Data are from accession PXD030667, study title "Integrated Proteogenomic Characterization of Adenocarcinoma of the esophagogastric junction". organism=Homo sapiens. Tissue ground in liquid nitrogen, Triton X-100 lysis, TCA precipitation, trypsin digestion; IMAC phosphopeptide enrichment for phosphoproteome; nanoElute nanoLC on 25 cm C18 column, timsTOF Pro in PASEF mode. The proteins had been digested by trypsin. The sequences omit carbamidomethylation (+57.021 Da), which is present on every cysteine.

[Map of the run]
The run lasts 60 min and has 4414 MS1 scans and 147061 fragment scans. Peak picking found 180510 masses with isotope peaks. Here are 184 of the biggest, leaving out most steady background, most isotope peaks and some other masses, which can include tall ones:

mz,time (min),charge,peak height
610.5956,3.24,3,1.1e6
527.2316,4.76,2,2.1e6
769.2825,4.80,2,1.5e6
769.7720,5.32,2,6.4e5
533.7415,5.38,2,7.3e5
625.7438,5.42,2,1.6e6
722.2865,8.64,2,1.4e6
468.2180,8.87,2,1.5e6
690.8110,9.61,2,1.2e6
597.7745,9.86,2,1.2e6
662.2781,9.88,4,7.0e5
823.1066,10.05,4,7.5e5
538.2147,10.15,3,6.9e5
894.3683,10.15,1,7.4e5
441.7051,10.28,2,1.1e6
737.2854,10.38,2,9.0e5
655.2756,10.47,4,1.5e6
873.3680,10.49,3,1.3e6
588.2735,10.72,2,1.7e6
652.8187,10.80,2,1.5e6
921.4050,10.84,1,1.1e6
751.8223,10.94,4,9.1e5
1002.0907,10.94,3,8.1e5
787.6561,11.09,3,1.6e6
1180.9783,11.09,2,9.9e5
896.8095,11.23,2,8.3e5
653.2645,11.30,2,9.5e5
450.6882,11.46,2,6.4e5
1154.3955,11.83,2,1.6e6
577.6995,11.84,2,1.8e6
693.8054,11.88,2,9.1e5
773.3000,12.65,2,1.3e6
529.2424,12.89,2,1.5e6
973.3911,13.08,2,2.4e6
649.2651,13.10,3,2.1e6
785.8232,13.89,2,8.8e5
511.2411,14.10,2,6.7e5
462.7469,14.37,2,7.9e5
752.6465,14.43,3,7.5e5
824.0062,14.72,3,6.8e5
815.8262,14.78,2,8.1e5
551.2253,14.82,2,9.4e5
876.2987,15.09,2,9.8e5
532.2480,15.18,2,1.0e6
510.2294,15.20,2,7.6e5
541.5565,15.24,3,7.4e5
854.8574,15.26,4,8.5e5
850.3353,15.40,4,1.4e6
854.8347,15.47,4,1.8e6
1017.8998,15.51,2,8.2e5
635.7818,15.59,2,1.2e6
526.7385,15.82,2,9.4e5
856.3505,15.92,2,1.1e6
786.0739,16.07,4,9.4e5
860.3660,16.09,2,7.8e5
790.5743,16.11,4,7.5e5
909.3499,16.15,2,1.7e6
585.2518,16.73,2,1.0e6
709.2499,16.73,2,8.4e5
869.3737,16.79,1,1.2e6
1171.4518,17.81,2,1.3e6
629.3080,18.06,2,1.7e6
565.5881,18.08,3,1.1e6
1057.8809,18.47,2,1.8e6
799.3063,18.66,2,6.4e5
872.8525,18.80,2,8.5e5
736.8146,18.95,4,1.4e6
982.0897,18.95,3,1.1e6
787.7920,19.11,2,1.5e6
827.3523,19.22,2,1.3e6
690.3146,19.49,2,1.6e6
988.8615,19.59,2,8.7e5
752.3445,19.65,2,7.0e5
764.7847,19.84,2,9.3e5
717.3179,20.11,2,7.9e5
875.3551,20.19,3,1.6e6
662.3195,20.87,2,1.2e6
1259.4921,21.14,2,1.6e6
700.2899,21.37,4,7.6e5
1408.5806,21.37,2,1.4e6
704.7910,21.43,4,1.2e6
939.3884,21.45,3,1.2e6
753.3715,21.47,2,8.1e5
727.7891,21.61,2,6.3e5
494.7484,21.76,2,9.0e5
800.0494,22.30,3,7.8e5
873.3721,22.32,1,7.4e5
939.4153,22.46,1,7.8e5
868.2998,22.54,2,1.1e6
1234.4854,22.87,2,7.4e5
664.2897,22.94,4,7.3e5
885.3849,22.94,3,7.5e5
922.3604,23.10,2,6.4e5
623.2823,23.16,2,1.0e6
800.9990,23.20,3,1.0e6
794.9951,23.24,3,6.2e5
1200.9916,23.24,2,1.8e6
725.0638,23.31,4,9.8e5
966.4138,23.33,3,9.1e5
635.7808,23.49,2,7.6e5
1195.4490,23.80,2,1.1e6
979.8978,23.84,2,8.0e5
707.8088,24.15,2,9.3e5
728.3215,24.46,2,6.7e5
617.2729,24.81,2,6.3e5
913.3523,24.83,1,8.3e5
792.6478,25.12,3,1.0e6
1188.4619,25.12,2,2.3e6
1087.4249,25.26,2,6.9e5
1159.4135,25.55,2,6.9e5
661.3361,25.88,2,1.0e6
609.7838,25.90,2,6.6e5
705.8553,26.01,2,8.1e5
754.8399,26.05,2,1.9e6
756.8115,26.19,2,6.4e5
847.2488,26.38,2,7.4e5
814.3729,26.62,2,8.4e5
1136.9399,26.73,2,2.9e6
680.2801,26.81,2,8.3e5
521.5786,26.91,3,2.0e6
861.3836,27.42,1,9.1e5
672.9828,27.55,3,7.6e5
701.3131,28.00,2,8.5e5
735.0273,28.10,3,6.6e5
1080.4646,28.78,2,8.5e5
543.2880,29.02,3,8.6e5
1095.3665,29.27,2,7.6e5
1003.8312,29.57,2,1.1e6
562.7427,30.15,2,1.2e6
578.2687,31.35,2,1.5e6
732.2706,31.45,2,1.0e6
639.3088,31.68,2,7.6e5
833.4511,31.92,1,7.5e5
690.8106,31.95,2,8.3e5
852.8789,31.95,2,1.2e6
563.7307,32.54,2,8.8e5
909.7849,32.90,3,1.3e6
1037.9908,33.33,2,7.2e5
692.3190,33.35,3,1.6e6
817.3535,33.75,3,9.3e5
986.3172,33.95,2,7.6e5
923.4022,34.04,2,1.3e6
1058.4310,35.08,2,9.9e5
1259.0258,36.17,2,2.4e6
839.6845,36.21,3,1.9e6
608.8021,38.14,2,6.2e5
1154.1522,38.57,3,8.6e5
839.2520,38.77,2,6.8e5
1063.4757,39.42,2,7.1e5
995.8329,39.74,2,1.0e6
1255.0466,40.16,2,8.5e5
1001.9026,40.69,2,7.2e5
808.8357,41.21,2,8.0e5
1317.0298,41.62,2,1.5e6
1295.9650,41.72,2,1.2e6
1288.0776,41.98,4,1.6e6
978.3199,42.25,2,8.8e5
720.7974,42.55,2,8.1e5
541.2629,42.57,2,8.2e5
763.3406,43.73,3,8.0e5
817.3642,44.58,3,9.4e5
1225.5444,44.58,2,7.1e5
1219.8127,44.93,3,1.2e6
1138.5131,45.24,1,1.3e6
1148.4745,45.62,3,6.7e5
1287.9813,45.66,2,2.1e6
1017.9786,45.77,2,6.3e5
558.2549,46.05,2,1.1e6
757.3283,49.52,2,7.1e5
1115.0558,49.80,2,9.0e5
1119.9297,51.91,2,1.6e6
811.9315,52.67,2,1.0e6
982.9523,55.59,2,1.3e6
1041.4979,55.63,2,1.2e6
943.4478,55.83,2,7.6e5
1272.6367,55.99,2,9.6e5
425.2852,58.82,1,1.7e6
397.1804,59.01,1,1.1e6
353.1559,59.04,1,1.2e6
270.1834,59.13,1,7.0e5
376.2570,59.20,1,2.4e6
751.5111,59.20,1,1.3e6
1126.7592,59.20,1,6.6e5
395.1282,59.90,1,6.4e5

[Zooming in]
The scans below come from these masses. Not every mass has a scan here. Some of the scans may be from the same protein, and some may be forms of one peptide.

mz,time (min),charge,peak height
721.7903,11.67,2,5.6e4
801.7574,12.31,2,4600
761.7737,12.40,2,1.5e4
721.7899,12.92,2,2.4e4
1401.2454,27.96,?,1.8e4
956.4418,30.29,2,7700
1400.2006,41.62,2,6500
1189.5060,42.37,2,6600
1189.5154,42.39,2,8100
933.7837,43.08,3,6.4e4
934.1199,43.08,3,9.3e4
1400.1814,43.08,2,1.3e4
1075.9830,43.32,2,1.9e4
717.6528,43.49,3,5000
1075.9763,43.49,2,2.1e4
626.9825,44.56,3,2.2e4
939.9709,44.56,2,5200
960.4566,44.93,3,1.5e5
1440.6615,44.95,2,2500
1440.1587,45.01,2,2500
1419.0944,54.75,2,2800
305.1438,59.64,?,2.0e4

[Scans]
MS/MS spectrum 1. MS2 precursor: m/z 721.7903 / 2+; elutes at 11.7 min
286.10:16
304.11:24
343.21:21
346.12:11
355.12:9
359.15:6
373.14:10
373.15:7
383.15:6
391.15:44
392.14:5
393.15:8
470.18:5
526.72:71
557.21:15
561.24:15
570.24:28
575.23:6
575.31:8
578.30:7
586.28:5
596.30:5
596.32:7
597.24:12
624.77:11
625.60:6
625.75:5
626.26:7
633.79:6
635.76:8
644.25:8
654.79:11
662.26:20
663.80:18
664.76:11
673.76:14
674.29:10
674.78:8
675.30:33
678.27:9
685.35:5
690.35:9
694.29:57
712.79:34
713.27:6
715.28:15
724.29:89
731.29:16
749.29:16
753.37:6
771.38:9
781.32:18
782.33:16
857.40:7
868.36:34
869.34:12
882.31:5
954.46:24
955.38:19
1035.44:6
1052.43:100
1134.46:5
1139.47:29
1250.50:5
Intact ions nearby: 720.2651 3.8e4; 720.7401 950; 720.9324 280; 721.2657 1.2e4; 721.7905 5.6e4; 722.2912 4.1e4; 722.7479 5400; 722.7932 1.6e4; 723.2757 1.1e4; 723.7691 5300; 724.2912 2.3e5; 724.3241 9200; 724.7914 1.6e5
Suggested sequence: SSESPSSSPSS[Phospho]PAR - strong, 85% or SSESPSSSPS[Phospho]SPAR - very weak, 15%
Peak identities, taking the likeliest candidate:
y_3: 343.21
y_5: 597.24
y_6: 694.29
y_7: 781.32
y_8: 868.36
y_9: 955.38
y_10: 1052.43
y_10^2: 526.72
y_11: 1139.47
y_11^2: 570.24
y_13^2: 678.27
b_3: 304.11
b_4: 391.15
b_6: 575.23
b_7: 662.26
b_8: 749.29
y_6-H3PO4: 596.32
y_9-H3PO4: 857.40
y_10-H3PO4: 954.46
y_11-H2O^2: 561.24
y_12-H2O: 1250.50
y_12-H2O^2: 625.75
b_3-H2O: 286.10
b_4-H2O: 373.14
b_5-H2O: 470.18
b_6-H2O: 557.21
b_7-H2O: 644.25
b_8-H2O: 731.29
precursor-H2O^2: 712.79
precursor-NH3^2: 713.27

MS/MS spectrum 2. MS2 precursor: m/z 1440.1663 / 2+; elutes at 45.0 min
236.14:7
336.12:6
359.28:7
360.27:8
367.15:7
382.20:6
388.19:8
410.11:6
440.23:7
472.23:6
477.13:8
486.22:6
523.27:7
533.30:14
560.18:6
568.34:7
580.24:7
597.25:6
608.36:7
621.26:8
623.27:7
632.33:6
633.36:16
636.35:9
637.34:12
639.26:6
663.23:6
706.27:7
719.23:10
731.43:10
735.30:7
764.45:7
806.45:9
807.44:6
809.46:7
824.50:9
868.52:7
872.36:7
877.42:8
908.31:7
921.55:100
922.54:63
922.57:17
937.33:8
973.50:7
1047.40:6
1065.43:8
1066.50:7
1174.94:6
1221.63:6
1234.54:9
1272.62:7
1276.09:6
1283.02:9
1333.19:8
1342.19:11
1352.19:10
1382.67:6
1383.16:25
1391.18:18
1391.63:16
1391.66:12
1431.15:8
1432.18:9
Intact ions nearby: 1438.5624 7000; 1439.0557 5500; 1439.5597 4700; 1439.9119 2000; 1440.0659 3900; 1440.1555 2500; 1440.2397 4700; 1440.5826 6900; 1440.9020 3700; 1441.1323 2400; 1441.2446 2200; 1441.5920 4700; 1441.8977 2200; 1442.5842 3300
Suggested sequence: NQS[Phospho]PTEAEKPASSSLPSS[Phospho]PPPQLLTR - moderate, 75% or NQS[Phospho]PTEAEKPASSSLPS[Phospho]SPPPQLLTR - very weak, 5%
Peak identities, taking the likeliest candidate:
y_7: 824.50
y_8: 921.55
y_11: 1272.62
y_25^2: 1383.16
b_3: 410.11
b_8: 937.33
b_9: 1065.43
b_6-H3PO4: 639.26
b_6-H2O: 719.23
b_9-H2O: 1047.40
precursor-H3PO4^2: 1391.18
precursor-H2O^2: 1431.15

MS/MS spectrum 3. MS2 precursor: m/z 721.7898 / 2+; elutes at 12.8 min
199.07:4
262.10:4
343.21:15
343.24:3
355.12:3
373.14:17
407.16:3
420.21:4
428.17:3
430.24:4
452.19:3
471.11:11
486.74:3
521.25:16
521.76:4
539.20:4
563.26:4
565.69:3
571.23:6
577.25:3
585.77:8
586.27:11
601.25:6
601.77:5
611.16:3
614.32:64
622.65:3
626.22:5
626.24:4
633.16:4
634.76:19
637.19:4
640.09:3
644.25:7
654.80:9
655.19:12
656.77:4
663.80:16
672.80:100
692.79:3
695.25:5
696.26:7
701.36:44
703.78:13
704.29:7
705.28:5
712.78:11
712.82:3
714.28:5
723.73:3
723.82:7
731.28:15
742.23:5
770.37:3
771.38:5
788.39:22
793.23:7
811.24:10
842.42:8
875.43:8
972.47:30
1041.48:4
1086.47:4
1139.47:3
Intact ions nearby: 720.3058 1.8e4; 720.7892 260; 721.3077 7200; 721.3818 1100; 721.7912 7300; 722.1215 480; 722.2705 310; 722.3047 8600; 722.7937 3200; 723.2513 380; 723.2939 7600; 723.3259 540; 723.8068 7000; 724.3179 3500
Suggested sequence: SSES[Phospho]PSSSPSSPAR - very strong, 99%
Peak identities:
y_3: 343.21
y_4: 430.24
y_6: 614.32
y_7: 701.36
y_8: 788.39
y_9: 875.43
y_10: 972.47
y_10^2: 486.74
y_11: 1139.47
y_12^2: 634.76
b_4: 471.11
b_6: 655.19
b_7: 742.23
y_8-H2O: 770.37
y_11-H3PO4^2: 521.25
y_12-H3PO4^2: 585.77
y_12-NH3^2: 626.24
b_4-H3PO4: 373.14
b_6-H2O: 637.19
b_7-H3PO4: 644.25
b_8-H3PO4: 731.28
b_8-H2O: 811.24
precursor-H3PO4^2: 672.80
precursor-H2O^2: 712.78
internal-SSS: 262.10

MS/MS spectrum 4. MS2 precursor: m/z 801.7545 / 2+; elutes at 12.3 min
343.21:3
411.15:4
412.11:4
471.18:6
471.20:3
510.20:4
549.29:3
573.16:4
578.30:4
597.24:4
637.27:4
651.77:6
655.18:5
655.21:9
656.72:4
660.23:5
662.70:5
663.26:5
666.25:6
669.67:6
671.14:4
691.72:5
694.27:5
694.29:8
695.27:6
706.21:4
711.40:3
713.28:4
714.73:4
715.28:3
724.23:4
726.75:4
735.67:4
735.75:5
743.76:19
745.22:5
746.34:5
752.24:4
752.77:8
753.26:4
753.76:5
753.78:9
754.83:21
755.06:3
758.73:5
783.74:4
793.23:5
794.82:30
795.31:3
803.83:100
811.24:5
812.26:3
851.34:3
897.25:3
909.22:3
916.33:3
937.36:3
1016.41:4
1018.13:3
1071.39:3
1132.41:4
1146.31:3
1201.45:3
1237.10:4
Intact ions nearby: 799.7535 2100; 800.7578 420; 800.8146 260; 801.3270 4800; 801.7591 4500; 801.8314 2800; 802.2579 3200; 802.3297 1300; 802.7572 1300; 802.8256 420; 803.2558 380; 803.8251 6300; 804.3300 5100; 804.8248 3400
Suggested sequence: SSES[Phospho]PSSS[Phospho]PSS[Phospho]PAR - very weak, 25% or SSES[Phospho]PSS[Phospho]SPSS[Phospho]PAR - very weak, 20% or SSES[Phospho]PS[Phospho]SSPSS[Phospho]PAR - very weak, 20%
Peak identities, taking the likeliest candidate:
y_3: 343.21
y_4: 510.20
y_5: 597.24
y_6: 694.29
y_10: 1132.41
y_12^2: 714.73
b_6: 655.21
b_8: 909.22
y_9-H3PO4: 937.36
y_11-H3PO4: 1201.45
y_12-NH3^2: 706.21
b_7-H2O: 724.23
b_8-H3PO4: 811.24
precursor-H3PO4^2: 752.77
precursor-NH3^2: 793.23

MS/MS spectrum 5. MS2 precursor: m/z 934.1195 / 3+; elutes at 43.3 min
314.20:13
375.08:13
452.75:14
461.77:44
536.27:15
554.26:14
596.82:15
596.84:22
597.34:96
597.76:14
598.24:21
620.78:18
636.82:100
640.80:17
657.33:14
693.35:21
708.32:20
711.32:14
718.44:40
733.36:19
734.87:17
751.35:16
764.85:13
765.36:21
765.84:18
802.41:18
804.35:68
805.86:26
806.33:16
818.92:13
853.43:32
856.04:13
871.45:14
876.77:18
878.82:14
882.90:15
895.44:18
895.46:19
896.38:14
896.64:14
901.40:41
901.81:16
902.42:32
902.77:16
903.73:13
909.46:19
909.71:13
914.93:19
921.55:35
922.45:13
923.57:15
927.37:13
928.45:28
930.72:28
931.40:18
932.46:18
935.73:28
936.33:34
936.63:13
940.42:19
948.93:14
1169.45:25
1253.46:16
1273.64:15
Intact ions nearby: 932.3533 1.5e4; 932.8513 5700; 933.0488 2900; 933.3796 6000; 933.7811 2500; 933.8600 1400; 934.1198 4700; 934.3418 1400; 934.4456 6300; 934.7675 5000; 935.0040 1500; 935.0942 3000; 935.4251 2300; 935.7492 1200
Suggested sequence: unassigned

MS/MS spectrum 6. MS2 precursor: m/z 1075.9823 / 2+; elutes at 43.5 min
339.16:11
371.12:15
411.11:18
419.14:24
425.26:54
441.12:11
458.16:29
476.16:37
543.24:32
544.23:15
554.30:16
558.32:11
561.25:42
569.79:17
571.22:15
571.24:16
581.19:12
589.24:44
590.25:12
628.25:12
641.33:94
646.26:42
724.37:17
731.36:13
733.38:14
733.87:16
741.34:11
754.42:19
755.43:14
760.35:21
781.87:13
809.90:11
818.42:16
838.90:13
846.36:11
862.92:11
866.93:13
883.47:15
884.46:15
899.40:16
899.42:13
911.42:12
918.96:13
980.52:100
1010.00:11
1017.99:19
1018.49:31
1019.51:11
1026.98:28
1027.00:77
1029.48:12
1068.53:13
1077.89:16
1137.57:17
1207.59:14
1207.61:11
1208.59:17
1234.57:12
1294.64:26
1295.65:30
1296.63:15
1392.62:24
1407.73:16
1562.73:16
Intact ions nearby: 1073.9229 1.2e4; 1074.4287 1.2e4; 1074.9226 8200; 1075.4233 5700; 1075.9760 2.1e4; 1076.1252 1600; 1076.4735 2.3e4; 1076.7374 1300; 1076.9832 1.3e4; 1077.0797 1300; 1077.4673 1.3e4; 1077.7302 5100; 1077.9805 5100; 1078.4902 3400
Suggested sequence: SEDSGIGLSASS[Phospho]PELSEHLR - strong, 85% or SEDSGIGLSAS[Phospho]SPELSEHLR - very weak, 10%
Peak identities, taking the likeliest candidate:
y_3: 425.26
y_4: 554.30
y_5: 641.33
y_6: 754.42
y_7: 883.47
y_8: 980.52
y_10: 1234.57
y_12: 1392.62
y_14: 1562.73
y_14^2: 781.87
y_16^2: 866.93
b_4: 419.14
b_5: 476.16
b_6: 589.24
b_7: 646.26
y_11-H3PO4: 1207.61
y_12-H3PO4: 1294.64
y_13-H3PO4: 1407.73
y_18-H3PO4^2: 918.96
b_5-H2O: 458.16
b_6-H2O: 571.24
b_7-H2O: 628.25
b_8-H2O: 741.34
b_10-H2O: 899.42
a_6: 561.25
precursor-H3PO4^2: 1027.00
y_12-H3PO4 iso1: 1295.65

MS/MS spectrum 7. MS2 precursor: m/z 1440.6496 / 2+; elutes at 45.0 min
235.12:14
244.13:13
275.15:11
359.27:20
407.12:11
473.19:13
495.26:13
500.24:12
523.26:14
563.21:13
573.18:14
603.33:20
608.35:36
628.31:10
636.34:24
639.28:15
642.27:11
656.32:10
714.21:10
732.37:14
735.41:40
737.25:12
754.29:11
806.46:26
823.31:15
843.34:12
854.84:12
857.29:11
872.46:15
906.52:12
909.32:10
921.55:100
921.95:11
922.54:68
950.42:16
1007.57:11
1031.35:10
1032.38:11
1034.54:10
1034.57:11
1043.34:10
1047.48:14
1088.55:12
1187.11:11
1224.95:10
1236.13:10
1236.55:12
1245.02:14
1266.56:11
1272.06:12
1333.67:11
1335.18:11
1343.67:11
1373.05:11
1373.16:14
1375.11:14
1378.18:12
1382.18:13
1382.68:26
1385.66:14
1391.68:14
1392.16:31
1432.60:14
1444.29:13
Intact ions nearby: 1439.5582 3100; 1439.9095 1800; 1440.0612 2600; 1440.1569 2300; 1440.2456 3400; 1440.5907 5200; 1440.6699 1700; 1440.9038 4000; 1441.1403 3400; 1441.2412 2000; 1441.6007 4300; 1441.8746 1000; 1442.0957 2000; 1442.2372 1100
Suggested sequence: NQS[Phospho]PTEAEKPASSSLPSS[Phospho]PPPQLLTR at M+1 - very weak, 15% or NQSPTEAEKPASSSLPS[Phospho]S[Phospho]PPPQLLTR at M+1 - very weak, 10% or NQSPTEAEKPASSS[Phospho]LPSS[Phospho]PPPQLLTR at M+1 - very weak, 5%
Peak identities, taking the likeliest candidate:
y_8: 921.55
y_9: 1088.55
y_22^2: 1187.11
b_6: 737.25
b_6-H3PO4: 639.28

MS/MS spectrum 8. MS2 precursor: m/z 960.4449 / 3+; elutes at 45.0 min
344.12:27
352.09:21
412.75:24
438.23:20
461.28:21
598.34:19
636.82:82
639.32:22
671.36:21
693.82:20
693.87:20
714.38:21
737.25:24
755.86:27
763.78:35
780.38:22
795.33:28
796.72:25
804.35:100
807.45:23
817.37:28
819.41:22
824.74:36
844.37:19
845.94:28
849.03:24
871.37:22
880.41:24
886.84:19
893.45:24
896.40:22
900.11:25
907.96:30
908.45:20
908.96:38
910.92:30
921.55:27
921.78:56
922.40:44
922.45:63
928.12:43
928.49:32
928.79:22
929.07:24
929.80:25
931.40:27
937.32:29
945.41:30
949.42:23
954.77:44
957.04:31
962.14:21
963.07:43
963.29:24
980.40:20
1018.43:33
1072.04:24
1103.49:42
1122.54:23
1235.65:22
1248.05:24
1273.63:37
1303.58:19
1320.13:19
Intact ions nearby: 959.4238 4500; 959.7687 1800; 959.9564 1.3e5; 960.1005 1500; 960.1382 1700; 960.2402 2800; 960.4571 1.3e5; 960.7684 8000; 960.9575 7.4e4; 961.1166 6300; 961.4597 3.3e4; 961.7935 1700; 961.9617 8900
Suggested sequence: NQS[Phospho]PTEAEKPASSSLPSS[Phospho]PPPQLLTR - weak, 45% or NQS[Phospho]PTEAEKPASSSLPS[Phospho]SPPPQLLTR - very weak, 30%
Peak identities, taking the likeliest candidate:
y_7^2: 412.75
y_8: 921.55
y_8^2: 461.28
y_11^2: 636.82
y_14^2: 780.38
y_17^2: 907.96
y_20^2: 1072.04
b_6: 737.25
b_8: 937.32
b_15^2: 804.35
b_17^2: 896.40
b_15-H2O^2: 795.33
b_16-NH3^2: 844.37
precursor-NH3^3: 954.77
internal-PSS[Phospho]: 352.09

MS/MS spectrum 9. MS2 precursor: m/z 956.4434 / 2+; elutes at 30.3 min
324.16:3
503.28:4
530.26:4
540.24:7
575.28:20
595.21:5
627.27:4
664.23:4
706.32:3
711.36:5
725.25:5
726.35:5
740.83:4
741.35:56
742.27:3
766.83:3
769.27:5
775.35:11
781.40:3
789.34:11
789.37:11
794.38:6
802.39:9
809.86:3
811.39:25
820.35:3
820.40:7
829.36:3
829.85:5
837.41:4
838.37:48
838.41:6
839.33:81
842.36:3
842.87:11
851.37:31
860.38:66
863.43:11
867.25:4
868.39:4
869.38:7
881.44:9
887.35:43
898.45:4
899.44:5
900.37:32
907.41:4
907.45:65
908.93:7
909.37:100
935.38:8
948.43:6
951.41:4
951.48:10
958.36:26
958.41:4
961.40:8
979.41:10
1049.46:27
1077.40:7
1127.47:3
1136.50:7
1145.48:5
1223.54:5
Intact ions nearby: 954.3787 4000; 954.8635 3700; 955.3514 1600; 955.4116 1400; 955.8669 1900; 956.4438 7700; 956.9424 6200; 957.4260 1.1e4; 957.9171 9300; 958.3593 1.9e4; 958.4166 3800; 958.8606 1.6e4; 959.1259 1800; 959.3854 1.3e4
Suggested sequence: ASQSRPNSS[Phospho]ALETLGGEK - very weak, 35% or ASQSRPNS[Phospho]SALETLGGEK - very weak, 10% or ASQSRPNSSALET[Phospho]LGGEK - very weak, 10%
Peak identities, taking the likeliest candidate:
y_5: 503.28
b_5: 530.26
b_7: 741.35
y_16-H2O^2: 868.39
b_16-H2O^2: 809.86
precursor-H3PO4^2: 907.45

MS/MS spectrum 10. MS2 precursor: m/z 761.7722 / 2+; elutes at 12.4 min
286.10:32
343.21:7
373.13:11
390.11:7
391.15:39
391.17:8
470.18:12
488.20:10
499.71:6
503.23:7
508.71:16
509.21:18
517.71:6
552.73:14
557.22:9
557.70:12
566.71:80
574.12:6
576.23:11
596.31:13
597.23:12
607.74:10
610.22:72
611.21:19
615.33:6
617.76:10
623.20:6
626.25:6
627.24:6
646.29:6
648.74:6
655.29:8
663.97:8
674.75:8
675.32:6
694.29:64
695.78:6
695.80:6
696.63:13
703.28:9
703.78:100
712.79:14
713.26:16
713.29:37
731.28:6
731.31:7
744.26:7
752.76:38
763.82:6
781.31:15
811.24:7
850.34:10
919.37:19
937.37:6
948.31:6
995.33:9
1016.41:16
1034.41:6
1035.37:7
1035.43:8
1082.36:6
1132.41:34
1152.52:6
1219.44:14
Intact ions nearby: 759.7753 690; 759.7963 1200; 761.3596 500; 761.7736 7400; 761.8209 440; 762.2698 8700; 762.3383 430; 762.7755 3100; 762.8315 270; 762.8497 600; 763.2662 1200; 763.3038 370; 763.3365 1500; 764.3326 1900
Suggested sequence: SSESPSS[Phospho]SPSS[Phospho]PAR - weak, 45% or SSESPS[Phospho]SSPSS[Phospho]PAR - very weak, 15% or SSESPSSS[Phospho]PSS[Phospho]PAR - very weak, 15% or SSESPSS[Phospho]SPS[Phospho]SPAR - very weak, 10%
Peak identities, taking the likeliest candidate:
y_3: 343.21
y_5: 597.23
y_6: 694.29
y_7: 781.31
y_7^2: 391.17
y_8: 948.31
y_9: 1035.37
y_10: 1132.41
y_10^2: 566.71
y_11: 1219.44
y_11^2: 610.22
y_12^2: 674.75
b_4: 391.15
b_5: 488.20
y_6-H3PO4: 596.31
y_8-H3PO4: 850.34
y_9-H3PO4: 937.37
y_10-H3PO4: 1034.41
y_10-H3PO4^2: 517.71
y_10-H2O^2: 557.70
b_3-H2O: 286.10
b_4-H2O: 373.13
b_5-H2O: 470.18
b_6-H2O: 557.22
b_8-H3PO4: 731.28
b_8-H2O: 811.24
b_10-H2O: 995.33
b_11-H3PO4: 1082.36
precursor-H3PO4^2: 712.79
precursor-H2O^2: 752.76
internal-PSS[Phospho]SPS: 623.20

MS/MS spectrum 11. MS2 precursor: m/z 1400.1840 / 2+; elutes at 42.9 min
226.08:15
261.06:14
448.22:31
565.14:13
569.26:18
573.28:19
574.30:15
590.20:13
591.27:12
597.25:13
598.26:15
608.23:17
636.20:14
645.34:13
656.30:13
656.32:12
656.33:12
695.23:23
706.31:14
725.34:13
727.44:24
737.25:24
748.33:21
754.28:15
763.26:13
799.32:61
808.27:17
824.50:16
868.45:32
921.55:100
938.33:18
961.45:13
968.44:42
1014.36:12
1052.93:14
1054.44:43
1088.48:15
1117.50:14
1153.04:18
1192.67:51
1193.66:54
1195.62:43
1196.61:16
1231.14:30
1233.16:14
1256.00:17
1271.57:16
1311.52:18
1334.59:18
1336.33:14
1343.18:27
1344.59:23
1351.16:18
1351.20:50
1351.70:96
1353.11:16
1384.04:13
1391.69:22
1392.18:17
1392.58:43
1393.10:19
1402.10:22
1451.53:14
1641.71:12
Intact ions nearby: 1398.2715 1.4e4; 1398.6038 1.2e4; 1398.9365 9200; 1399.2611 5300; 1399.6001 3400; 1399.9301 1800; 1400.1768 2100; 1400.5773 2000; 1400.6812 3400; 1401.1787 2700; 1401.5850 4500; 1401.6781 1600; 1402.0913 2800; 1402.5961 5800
Suggested sequence: NQS[Phospho]PTEAEKPASSSLPSSPPPQLLTR - strong, 85%
Peak identities:
y_6: 727.44
y_7: 824.50
y_8: 921.55
y_11: 1192.67
y_23^2: 1195.62
y_25^2: 1343.18
b_6: 737.25
b_7: 808.27
b_2-NH3: 226.08
b_5-H2O: 590.20
precursor-H3PO4^2: 1351.20
precursor-NH3^2: 1391.69
internal-PTEAEK: 656.32
precursor-H3PO4^2 iso1: 1351.70

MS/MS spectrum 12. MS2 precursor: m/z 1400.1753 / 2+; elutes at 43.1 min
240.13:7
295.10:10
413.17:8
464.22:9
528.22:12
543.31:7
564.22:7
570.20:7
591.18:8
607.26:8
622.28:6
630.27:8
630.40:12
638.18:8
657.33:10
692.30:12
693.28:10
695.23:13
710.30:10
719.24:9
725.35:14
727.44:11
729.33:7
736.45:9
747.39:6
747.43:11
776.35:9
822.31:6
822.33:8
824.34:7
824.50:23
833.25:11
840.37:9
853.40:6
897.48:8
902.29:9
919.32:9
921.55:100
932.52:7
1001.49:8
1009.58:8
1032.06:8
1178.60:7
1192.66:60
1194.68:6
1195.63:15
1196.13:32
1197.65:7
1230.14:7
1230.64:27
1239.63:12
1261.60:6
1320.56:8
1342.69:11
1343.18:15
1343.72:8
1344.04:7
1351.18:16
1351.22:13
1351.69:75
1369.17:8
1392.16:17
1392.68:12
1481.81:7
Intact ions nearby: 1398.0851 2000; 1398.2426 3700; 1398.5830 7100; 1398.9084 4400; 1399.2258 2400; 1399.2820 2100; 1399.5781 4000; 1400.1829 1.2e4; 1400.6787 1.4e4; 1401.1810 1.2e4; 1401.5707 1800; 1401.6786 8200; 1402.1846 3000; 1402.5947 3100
The same precursor as scan 11 and at about the same time. Recurring here: scan 11's y_6, y_7, y_8, y_11, y_23^2 and y_25^2.
Suggested sequence: NQS[Phospho]PTEAEKPASSSLPSSPPPQLLTR - strong, 90%
Peak identities:
y_5: 630.40
y_6: 727.44
y_7: 824.50
y_8: 921.55
y_11: 1192.66
y_20^2: 1032.06
y_23^2: 1195.63
y_25^2: 1343.18
b_12: 1320.56
y_24-H3PO4^2: 1230.14
b_5-NH3: 591.18
b_6-H2O: 719.24
b_7-H3PO4: 710.30
b_8-H2O: 919.32
precursor-H3PO4^2: 1351.18
y_23^2 iso1: 1196.13

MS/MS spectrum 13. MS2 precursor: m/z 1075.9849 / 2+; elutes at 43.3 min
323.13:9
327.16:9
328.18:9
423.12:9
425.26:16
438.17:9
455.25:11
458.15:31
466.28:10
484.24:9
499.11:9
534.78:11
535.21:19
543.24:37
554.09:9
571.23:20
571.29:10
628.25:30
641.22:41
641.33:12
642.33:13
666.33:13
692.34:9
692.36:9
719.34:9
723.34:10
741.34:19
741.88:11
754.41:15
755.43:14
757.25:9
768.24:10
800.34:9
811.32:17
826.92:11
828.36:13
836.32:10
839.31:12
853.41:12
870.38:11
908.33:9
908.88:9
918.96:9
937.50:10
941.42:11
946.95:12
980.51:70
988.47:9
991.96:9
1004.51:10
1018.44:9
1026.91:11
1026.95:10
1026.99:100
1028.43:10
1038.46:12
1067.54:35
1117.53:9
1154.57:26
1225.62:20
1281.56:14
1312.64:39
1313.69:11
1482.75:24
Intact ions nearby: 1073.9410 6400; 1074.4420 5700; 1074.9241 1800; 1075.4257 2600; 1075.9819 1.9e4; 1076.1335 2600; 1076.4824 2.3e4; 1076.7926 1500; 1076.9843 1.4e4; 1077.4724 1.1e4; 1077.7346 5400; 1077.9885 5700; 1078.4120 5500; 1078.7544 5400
Same precursor as scan 6 and at about the same time. A modification may sit on another residue here, which would move the fragments between the two sites. Shared peaks include that scan's y_3, y_5, y_6 and y_8.
Suggested sequence: SEDS[Phospho]GIGLSASSPELSEHLR - strong, 85% or S[Phospho]EDSGIGLSASSPELSEHLR - very weak, 15%
Peak identities, taking the likeliest candidate:
y_3: 425.26
y_5: 641.33
y_6: 754.41
y_8: 980.51
y_9: 1067.54
y_10: 1154.57
y_11: 1225.62
y_12: 1312.64
y_14: 1482.75
y_14^2: 741.88
y_16^2: 826.92
b_4: 499.11
b_8: 839.31
y_18-H3PO4^2: 918.96
b_5-H3PO4: 458.15
b_6-H3PO4: 571.23
b_7-H3PO4: 628.25
b_8-H3PO4: 741.34
b_9-H3PO4: 828.36
b_9-H2O: 908.33
a_8: 811.32
precursor-H3PO4^2: 1026.99

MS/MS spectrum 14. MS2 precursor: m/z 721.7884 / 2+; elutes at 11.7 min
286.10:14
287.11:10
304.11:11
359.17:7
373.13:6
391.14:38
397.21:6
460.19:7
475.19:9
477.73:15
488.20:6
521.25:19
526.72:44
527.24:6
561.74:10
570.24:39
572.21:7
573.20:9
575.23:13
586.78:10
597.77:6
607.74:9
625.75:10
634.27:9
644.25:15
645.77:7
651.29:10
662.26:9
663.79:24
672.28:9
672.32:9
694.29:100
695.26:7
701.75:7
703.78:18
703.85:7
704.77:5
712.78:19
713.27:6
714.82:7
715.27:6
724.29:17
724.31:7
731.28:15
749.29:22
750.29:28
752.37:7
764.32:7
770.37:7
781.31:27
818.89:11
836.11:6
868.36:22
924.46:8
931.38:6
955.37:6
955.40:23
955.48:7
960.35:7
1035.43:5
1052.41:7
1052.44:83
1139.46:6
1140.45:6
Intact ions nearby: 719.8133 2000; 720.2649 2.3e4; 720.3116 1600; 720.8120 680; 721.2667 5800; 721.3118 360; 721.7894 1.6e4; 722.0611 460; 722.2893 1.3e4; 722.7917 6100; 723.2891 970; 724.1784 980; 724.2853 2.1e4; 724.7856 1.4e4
Same precursor as scan 1 and at about the same time. Shared peaks include scan 1's y_6, y_7, y_8, y_9, y_10, y_10^2, y_11 and y_11^2.
Suggested sequence: SSESPSSSPSS[Phospho]PAR - moderate, 80% or SSESPSSSPS[Phospho]SPAR - very weak, 10%
Peak identities, taking the likeliest candidate:
y_6: 694.29
y_7: 781.31
y_8: 868.36
y_9: 955.40
y_10: 1052.44
y_10^2: 526.72
y_11: 1139.46
y_11^2: 570.24
b_3: 304.11
b_4: 391.14
b_5: 488.20
b_6: 575.23
b_7: 662.26
b_8: 749.29
y_8-H3PO4: 770.37
y_10-NH3: 1035.43
y_10-H3PO4^2: 477.73
y_11-H3PO4^2: 521.25
y_11-NH3^2: 561.74
y_12-H2O^2: 625.75
b_4-H2O: 373.13
b_7-H2O: 644.25
b_8-H2O: 731.28
precursor-H2O^2: 712.78
precursor-NH3^2: 713.27

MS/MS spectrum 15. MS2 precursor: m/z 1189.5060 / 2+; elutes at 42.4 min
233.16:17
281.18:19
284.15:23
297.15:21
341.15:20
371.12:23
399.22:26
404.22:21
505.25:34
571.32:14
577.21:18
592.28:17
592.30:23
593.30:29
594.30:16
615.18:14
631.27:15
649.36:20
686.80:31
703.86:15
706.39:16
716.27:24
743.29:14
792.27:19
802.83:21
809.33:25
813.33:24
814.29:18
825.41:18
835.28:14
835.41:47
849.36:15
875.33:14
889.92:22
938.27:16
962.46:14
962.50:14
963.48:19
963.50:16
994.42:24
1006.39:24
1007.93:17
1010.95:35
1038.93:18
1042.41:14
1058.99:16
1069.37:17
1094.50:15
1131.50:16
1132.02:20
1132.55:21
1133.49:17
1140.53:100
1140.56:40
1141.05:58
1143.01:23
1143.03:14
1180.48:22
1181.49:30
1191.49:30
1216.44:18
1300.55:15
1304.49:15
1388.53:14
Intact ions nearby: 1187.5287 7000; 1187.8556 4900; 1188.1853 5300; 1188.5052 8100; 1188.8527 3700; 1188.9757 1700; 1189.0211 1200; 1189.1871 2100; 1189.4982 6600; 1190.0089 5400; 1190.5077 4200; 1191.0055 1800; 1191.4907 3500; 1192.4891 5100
Suggested sequence: FLGS[Phospho]DEEDKDSLQELSTEQK - weak, 60% or FLGSDEEDKDS[Phospho]LQELSTEQK - very weak, 25%
Peak identities, taking the likeliest candidate:
y_3: 404.22
y_4: 505.25
y_5: 592.30
y_8: 962.50
y_14^2: 825.41
y_15^2: 889.92
b_10: 1216.44
b_6-H3PO4: 631.27
b_8-H3PO4: 875.33
a_2: 233.16
precursor-H3PO4^2: 1140.53
y_8 iso1: 963.50

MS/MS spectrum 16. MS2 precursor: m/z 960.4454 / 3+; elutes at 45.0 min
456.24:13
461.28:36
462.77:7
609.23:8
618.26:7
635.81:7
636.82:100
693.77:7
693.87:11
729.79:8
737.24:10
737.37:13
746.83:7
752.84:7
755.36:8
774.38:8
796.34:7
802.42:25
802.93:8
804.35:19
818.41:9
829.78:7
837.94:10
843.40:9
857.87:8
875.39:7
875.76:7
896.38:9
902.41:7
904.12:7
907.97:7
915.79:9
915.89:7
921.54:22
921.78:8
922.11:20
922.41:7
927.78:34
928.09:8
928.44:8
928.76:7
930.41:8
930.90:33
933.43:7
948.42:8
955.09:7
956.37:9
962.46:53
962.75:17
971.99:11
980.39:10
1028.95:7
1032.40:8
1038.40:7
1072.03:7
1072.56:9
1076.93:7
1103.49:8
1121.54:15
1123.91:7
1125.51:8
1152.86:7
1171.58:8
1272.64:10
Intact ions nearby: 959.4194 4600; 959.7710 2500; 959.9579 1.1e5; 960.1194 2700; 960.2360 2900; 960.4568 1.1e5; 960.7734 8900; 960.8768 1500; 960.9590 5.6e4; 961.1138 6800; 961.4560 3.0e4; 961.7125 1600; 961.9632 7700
Compared with scan 11, the neutral mass is about 79.96 Da heavier. The peaks in common include that scan's b_6 and y_8. Shifted by that mass: scan 11's y_11 to 1272.64.
Suggested sequence: NQS[Phospho]PTEAEKPASSSLPSS[Phospho]PPPQLLTR - moderate, 70% or NQS[Phospho]PTEAEKPASSSLPS[Phospho]SPPPQLLTR - very weak, 15%
Peak identities, taking the likeliest candidate:
y_8: 921.54
y_8^2: 461.28
y_11: 1272.64
y_11^2: 636.82
y_18^2: 971.99
y_20^2: 1072.03
b_6: 737.24
b_15^2: 804.35
b_17^2: 896.38
b_20^2: 1076.93
b_15-H3PO4^2: 755.36
b_18-H3PO4^2: 930.90
precursor-H3PO4^3: 927.78

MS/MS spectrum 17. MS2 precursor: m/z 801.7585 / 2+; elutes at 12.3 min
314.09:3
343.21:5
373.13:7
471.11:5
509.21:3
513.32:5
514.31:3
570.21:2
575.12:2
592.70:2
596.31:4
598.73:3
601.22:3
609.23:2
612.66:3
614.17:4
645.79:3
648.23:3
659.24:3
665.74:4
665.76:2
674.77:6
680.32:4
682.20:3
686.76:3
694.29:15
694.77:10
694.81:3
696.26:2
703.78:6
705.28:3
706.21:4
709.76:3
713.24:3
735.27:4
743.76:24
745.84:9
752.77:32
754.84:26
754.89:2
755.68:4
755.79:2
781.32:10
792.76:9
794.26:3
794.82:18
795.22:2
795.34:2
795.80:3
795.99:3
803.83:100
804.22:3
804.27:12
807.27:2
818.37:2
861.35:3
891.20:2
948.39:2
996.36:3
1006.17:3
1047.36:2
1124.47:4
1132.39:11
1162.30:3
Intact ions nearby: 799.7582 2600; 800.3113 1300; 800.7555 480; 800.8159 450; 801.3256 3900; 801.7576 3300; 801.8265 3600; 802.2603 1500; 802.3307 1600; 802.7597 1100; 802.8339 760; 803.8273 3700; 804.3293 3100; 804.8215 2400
Suggested sequence: SSES[Phospho]PS[Phospho]SSPSS[Phospho]PAR - very weak, 30% or SSES[Phospho]PSS[Phospho]SPSS[Phospho]PAR - very weak, 20%
Peak identities, taking the likeliest candidate:
y_3: 343.21
y_6: 694.29
y_7: 781.32
y_10: 1132.39
b_4: 471.11
y_6-H3PO4: 596.31
y_11-H3PO4^2: 601.22
y_12-H3PO4^2: 665.74
y_12-NH3^2: 706.21
b_4-H3PO4: 373.13
precursor-H3PO4^2: 752.77
precursor-H2O^2: 792.76

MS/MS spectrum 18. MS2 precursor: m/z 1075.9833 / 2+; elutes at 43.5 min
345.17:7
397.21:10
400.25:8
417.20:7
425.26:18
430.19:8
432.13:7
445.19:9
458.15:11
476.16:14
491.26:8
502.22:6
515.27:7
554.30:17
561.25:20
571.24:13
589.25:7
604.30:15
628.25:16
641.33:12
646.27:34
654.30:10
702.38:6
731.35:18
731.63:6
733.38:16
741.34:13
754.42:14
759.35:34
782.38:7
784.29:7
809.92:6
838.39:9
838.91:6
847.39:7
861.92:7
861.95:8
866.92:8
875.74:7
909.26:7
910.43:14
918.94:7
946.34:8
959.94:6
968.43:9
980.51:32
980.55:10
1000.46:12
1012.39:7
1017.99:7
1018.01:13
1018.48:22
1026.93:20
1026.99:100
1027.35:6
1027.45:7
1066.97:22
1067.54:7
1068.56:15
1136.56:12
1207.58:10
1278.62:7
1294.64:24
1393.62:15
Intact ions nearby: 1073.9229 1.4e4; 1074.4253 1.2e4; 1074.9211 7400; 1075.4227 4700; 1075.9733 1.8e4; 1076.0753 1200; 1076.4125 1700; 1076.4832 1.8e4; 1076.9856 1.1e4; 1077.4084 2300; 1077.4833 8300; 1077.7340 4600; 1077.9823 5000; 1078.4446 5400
The same precursor as scan 6 and at about the same time. A modification may sit on another residue here, which would move the fragments between the two sites. Shared peaks include scan 6's b_6, b_7, y_3, y_4, y_5, y_6, y_8 and y_16^2.
Suggested sequence: SEDSGIGLSAS[Phospho]SPELSEHLR - moderate, 80% or SEDSGIGLSASS[Phospho]PELSEHLR - very weak, 15%
Peak identities, taking the likeliest candidate:
y_3: 425.26
y_4: 554.30
y_5: 641.33
y_6: 754.42
y_8: 980.51
y_9: 1067.54
y_15^2: 838.39
y_16^2: 866.92
y_17^2: 910.43
b_5: 476.16
b_6: 589.25
b_7: 646.27
b_8: 759.35
y_10-H3PO4: 1136.56
y_11-H3PO4: 1207.58
y_11-H3PO4^2: 604.30
y_12-H3PO4: 1294.64
y_18-H3PO4^2: 918.94
b_5-H2O: 458.15
b_6-H2O: 571.24
b_7-H2O: 628.25
b_8-H2O: 741.34
a_6: 561.25
a_8: 731.35
precursor-H3PO4^2: 1026.99
precursor-H2O^2: 1066.97

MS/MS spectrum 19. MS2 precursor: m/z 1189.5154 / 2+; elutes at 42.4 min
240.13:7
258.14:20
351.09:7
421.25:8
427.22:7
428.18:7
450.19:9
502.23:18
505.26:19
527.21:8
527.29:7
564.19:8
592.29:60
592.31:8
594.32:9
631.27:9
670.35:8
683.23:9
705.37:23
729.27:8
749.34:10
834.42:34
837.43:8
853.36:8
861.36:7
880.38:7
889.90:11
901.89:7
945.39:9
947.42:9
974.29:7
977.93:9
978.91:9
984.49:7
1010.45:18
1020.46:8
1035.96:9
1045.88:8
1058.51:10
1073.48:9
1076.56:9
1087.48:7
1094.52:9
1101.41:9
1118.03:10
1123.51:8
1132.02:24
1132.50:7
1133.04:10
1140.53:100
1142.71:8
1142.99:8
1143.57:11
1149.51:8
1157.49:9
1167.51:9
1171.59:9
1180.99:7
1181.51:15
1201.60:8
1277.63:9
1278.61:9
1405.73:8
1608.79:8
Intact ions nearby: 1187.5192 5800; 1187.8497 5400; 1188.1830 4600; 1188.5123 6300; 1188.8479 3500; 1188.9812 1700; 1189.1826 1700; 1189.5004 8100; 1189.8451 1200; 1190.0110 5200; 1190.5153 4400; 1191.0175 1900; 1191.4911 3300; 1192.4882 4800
Suggested sequence: FLGS[Phospho]DEEDKDSLQELSTEQK - very strong, 98%
Peak identities:
y_4: 505.26
y_5: 592.29
y_6: 705.37
y_7: 834.42
y_11: 1277.63
y_12: 1405.73
y_15^2: 889.90
y_16^2: 947.42
b_9: 1101.41
y_2-NH3: 258.14
y_18-H3PO4^2: 1010.45
b_5-H3PO4: 502.23
b_6-H3PO4: 631.27
b_17-H2O^2: 978.91
precursor-H3PO4^2: 1140.53
precursor-NH3^2: 1180.99

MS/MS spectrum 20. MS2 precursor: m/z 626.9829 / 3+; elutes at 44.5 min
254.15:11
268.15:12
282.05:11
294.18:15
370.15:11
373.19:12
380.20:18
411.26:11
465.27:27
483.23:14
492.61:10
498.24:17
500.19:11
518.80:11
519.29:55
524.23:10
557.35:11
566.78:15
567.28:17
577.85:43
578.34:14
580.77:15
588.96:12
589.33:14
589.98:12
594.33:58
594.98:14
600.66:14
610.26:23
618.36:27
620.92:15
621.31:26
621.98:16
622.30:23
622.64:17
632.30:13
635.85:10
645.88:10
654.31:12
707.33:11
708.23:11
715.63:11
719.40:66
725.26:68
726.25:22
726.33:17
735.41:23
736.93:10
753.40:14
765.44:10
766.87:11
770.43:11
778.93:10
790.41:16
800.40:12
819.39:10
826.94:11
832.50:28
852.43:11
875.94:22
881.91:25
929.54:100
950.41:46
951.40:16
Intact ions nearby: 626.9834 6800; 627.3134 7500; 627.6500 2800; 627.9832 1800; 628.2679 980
Suggested sequence: KNS[Phospho]WEPKPITVPQFK - very strong, 99%
Peak identities:
y_2: 294.18
y_4: 519.29
y_5: 618.36
y_6: 719.40
y_7: 832.50
y_8: 929.54
y_8^2: 465.27
y_10^2: 577.85
y_12^2: 735.41
y_14^2: 875.94
b_5: 725.26
b_7: 950.41
b_8^2: 524.23
b_9^2: 580.77
y_14-H3PO4^2: 826.94
b_4-H3PO4: 498.24
b_5-NH3: 708.23
b_7-H3PO4: 852.43
b_10-H2O^2: 622.30
precursor-H3PO4^3: 594.33
precursor-NH3^3: 621.31
internal-NS[Phospho]: 282.05
internal-PQF: 373.19

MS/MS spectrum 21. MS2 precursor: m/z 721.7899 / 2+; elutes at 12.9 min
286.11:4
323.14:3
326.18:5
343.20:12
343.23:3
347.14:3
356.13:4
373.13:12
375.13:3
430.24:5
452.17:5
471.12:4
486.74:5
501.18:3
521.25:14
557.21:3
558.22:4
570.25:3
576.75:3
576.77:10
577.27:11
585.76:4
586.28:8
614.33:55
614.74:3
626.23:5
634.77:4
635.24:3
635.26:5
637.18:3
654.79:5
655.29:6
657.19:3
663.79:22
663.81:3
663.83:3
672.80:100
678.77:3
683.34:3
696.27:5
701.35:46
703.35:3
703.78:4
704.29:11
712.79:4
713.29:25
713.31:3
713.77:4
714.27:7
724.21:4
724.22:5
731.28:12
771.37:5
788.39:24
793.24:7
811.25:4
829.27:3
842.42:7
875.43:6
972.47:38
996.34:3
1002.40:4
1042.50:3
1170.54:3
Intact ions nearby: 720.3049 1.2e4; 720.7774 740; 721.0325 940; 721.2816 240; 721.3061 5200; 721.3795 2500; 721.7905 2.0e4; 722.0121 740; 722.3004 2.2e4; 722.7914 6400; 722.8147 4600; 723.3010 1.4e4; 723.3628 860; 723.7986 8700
Same precursor as scan 3 and at about the same time. The peaks in common include scan 3's y_3, y_4, y_6, y_7, y_8, y_9, y_10 and y_10^2.
Suggested sequence: SSES[Phospho]PSSSPSSPAR - very strong, 98%
Peak identities:
y_3: 343.20
y_4: 430.24
y_6: 614.33
y_7: 701.35
y_8: 788.39
y_9: 875.43
y_10: 972.47
y_10^2: 486.74
y_11^2: 570.25
y_12^2: 634.77
b_4: 471.12
b_8: 829.27
y_3-NH3: 326.18
y_7-H2O: 683.34
y_8-NH3: 771.37
y_11-H3PO4^2: 521.25
y_12-H3PO4: 1170.54
y_12-H3PO4^2: 585.76
b_4-H3PO4: 373.13
b_6-H3PO4: 557.21
b_6-H2O: 637.18
b_7-H2O: 724.22
b_8-H3PO4: 731.28
b_8-H2O: 811.25
b_11-H3PO4: 1002.40
precursor-H3PO4^2: 672.80
precursor-H2O^2: 712.79
precursor-NH3^2: 713.29

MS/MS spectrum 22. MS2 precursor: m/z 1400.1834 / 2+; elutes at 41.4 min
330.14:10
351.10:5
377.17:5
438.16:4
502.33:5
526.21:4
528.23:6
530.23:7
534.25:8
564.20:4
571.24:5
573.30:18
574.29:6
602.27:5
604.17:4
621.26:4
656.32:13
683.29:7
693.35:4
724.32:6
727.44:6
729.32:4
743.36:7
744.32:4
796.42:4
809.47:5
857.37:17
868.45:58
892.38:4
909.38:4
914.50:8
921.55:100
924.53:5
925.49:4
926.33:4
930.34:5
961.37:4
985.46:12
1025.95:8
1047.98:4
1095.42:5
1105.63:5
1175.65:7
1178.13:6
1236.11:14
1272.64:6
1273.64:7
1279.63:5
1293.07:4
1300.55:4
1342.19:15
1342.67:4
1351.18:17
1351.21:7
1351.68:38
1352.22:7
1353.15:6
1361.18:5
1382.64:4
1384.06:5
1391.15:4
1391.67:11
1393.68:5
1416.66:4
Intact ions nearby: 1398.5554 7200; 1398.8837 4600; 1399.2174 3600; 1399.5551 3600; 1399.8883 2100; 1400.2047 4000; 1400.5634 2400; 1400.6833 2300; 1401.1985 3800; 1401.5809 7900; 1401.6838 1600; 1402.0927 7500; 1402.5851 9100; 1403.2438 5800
Suggested sequence: NQSPTEAEKPASSSLPSS[Phospho]PPPQLLTR - moderate, 70% or NQSPTEAEKPASSSLPS[Phospho]SPPPQLLTR - very weak, 10%
Peak identities, taking the likeliest candidate:
y_4: 502.33
y_6: 727.44
y_8: 921.55
y_11: 1272.64
b_3: 330.14
b_8: 857.37
b_9: 985.46
precursor-H3PO4^2: 1351.18
precursor-H2O^2: 1391.15
precursor-NH3^2: 1391.67
internal-PTEAE: 528.23
internal-PTEAEK: 656.32
y_11 iso1: 1273.64
precursor-H3PO4^2 iso1: 1351.68

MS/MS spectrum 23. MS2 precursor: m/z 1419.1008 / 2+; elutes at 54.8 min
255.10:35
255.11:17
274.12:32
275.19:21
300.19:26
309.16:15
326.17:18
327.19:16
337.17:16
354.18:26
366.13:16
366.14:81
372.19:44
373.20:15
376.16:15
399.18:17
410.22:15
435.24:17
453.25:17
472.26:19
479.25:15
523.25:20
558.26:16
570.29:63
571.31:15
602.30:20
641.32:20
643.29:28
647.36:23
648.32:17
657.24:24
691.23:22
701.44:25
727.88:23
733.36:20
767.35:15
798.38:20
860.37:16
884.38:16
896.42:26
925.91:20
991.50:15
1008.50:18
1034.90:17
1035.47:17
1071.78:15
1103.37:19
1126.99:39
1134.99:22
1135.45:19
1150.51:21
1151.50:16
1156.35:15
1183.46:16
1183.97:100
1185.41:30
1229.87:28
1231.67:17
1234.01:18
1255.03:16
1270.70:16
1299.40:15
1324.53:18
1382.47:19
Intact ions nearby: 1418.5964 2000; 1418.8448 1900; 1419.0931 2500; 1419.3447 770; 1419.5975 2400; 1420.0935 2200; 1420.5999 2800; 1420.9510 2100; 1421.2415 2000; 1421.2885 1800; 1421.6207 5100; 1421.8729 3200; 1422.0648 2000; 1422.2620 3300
Suggested sequence: GNTVVPES[Phospho]EISN[Deamidated]SYEDQSSYFFEK - very weak, 30% or GNTVVPESEISNS[Phospho]YEDQSSYFFEK at M+1 - very weak, 20% or GNTVVPESEIS[Phospho]NSYEDQSSYFFEK at M+1 - very weak, 10% or GNTVVPES[Phospho]EISNSYEDQSSYFFEK at M+1 - very weak, 5%
Peak identities, taking the likeliest candidate:
y_4: 570.29
y_5: 733.36
y_9: 1150.51
y_18^2: 1135.45
y_19^2: 1183.97
b_4: 372.19
y_19-H3PO4^2: 1134.99
b_3-H2O: 255.11
b_4-H2O: 354.18
b_5-H2O: 453.25
b_10-H3PO4: 1008.50
internal-TVV: 300.19
internal-VPE: 326.17

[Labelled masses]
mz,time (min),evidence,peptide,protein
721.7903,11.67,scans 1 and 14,SSESPSSSPSS[Phospho]PAR (site uncertain),DOP1B
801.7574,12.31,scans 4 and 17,SSES[Phospho]PS[Phospho]SSPSS[Phospho]PAR (only a guess),"DOP1B, if the peptide is right"
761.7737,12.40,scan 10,SSESPSS[Phospho]SPSS[Phospho]PAR (site uncertain),DOP1B
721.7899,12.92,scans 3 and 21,SSES[Phospho]PSSSPSSPAR,DOP1B
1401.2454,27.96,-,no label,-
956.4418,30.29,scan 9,ASQSRPNSS[Phospho]ALETLGGEK (only a guess),"STK10, if the peptide is right"
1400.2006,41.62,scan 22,NQSPTEAEKPASSSLPSS[Phospho]PPPQLLTR (uncertain),"NUP88, if the peptide is right"
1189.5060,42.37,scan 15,FLGS[Phospho]DEEDKDSLQELSTEQK (site uncertain),NUP88
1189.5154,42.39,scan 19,FLGS[Phospho]DEEDKDSLQELSTEQK,NUP88
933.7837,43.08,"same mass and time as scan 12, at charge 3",NQS[Phospho]PTEAEKPASSSLPSSPPPQLLTR,NUP88
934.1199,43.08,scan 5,no label,-
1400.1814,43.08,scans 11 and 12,NQS[Phospho]PTEAEKPASSSLPSSPPPQLLTR,NUP88
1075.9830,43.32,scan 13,SEDS[Phospho]GIGLSASSPELSEHLR (site uncertain),DOP1B
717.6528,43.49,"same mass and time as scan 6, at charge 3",SEDSGIGLSASS[Phospho]PELSEHLR (site uncertain),DOP1B
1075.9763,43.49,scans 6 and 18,SEDSGIGLSASS[Phospho]PELSEHLR (site uncertain),DOP1B
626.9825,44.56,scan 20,KNS[Phospho]WEPKPITVPQFK,DOP1B
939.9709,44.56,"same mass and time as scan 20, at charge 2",KNS[Phospho]WEPKPITVPQFK,DOP1B
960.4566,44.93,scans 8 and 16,NQS[Phospho]PTEAEKPASSSLPSS[Phospho]PPPQLLTR (uncertain),"NUP88, if the peptide is right"
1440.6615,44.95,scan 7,NQS[Phospho]PTEAEKPASSSLPSS[Phospho]PPPQLLTR at M+1 (only a guess),"NUP88, if the peptide is right"
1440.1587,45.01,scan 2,NQS[Phospho]PTEAEKPASSSLPSS[Phospho]PPPQLLTR (uncertain),"NUP88, if the peptide is right"
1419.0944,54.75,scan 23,GNTVVPES[Phospho]EISN[Deamidated]SYEDQSSYFFEK (only a guess),"DOP1B, if the peptide is right"
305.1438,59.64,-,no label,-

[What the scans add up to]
- Scans 1, 3, 6, 10, 13, 14, 18, 20 and 21: 3 peptides of Protein DOP1B (DOP1B, Q9Y3R5). These scans cover residues 586-605, 679-693 and 711-724 of its 2298 residues. Scans 4, 17 and 23 may belong here too.
- Scans 11, 12, 15 and 19: 2 peptides of Nuclear pore complex protein Nup88 (NUP88, Q99567). These scans cover residues 33-58 and 427-446 of its 741 residues. Scans 2, 7, 8, 16 and 22 may belong here too.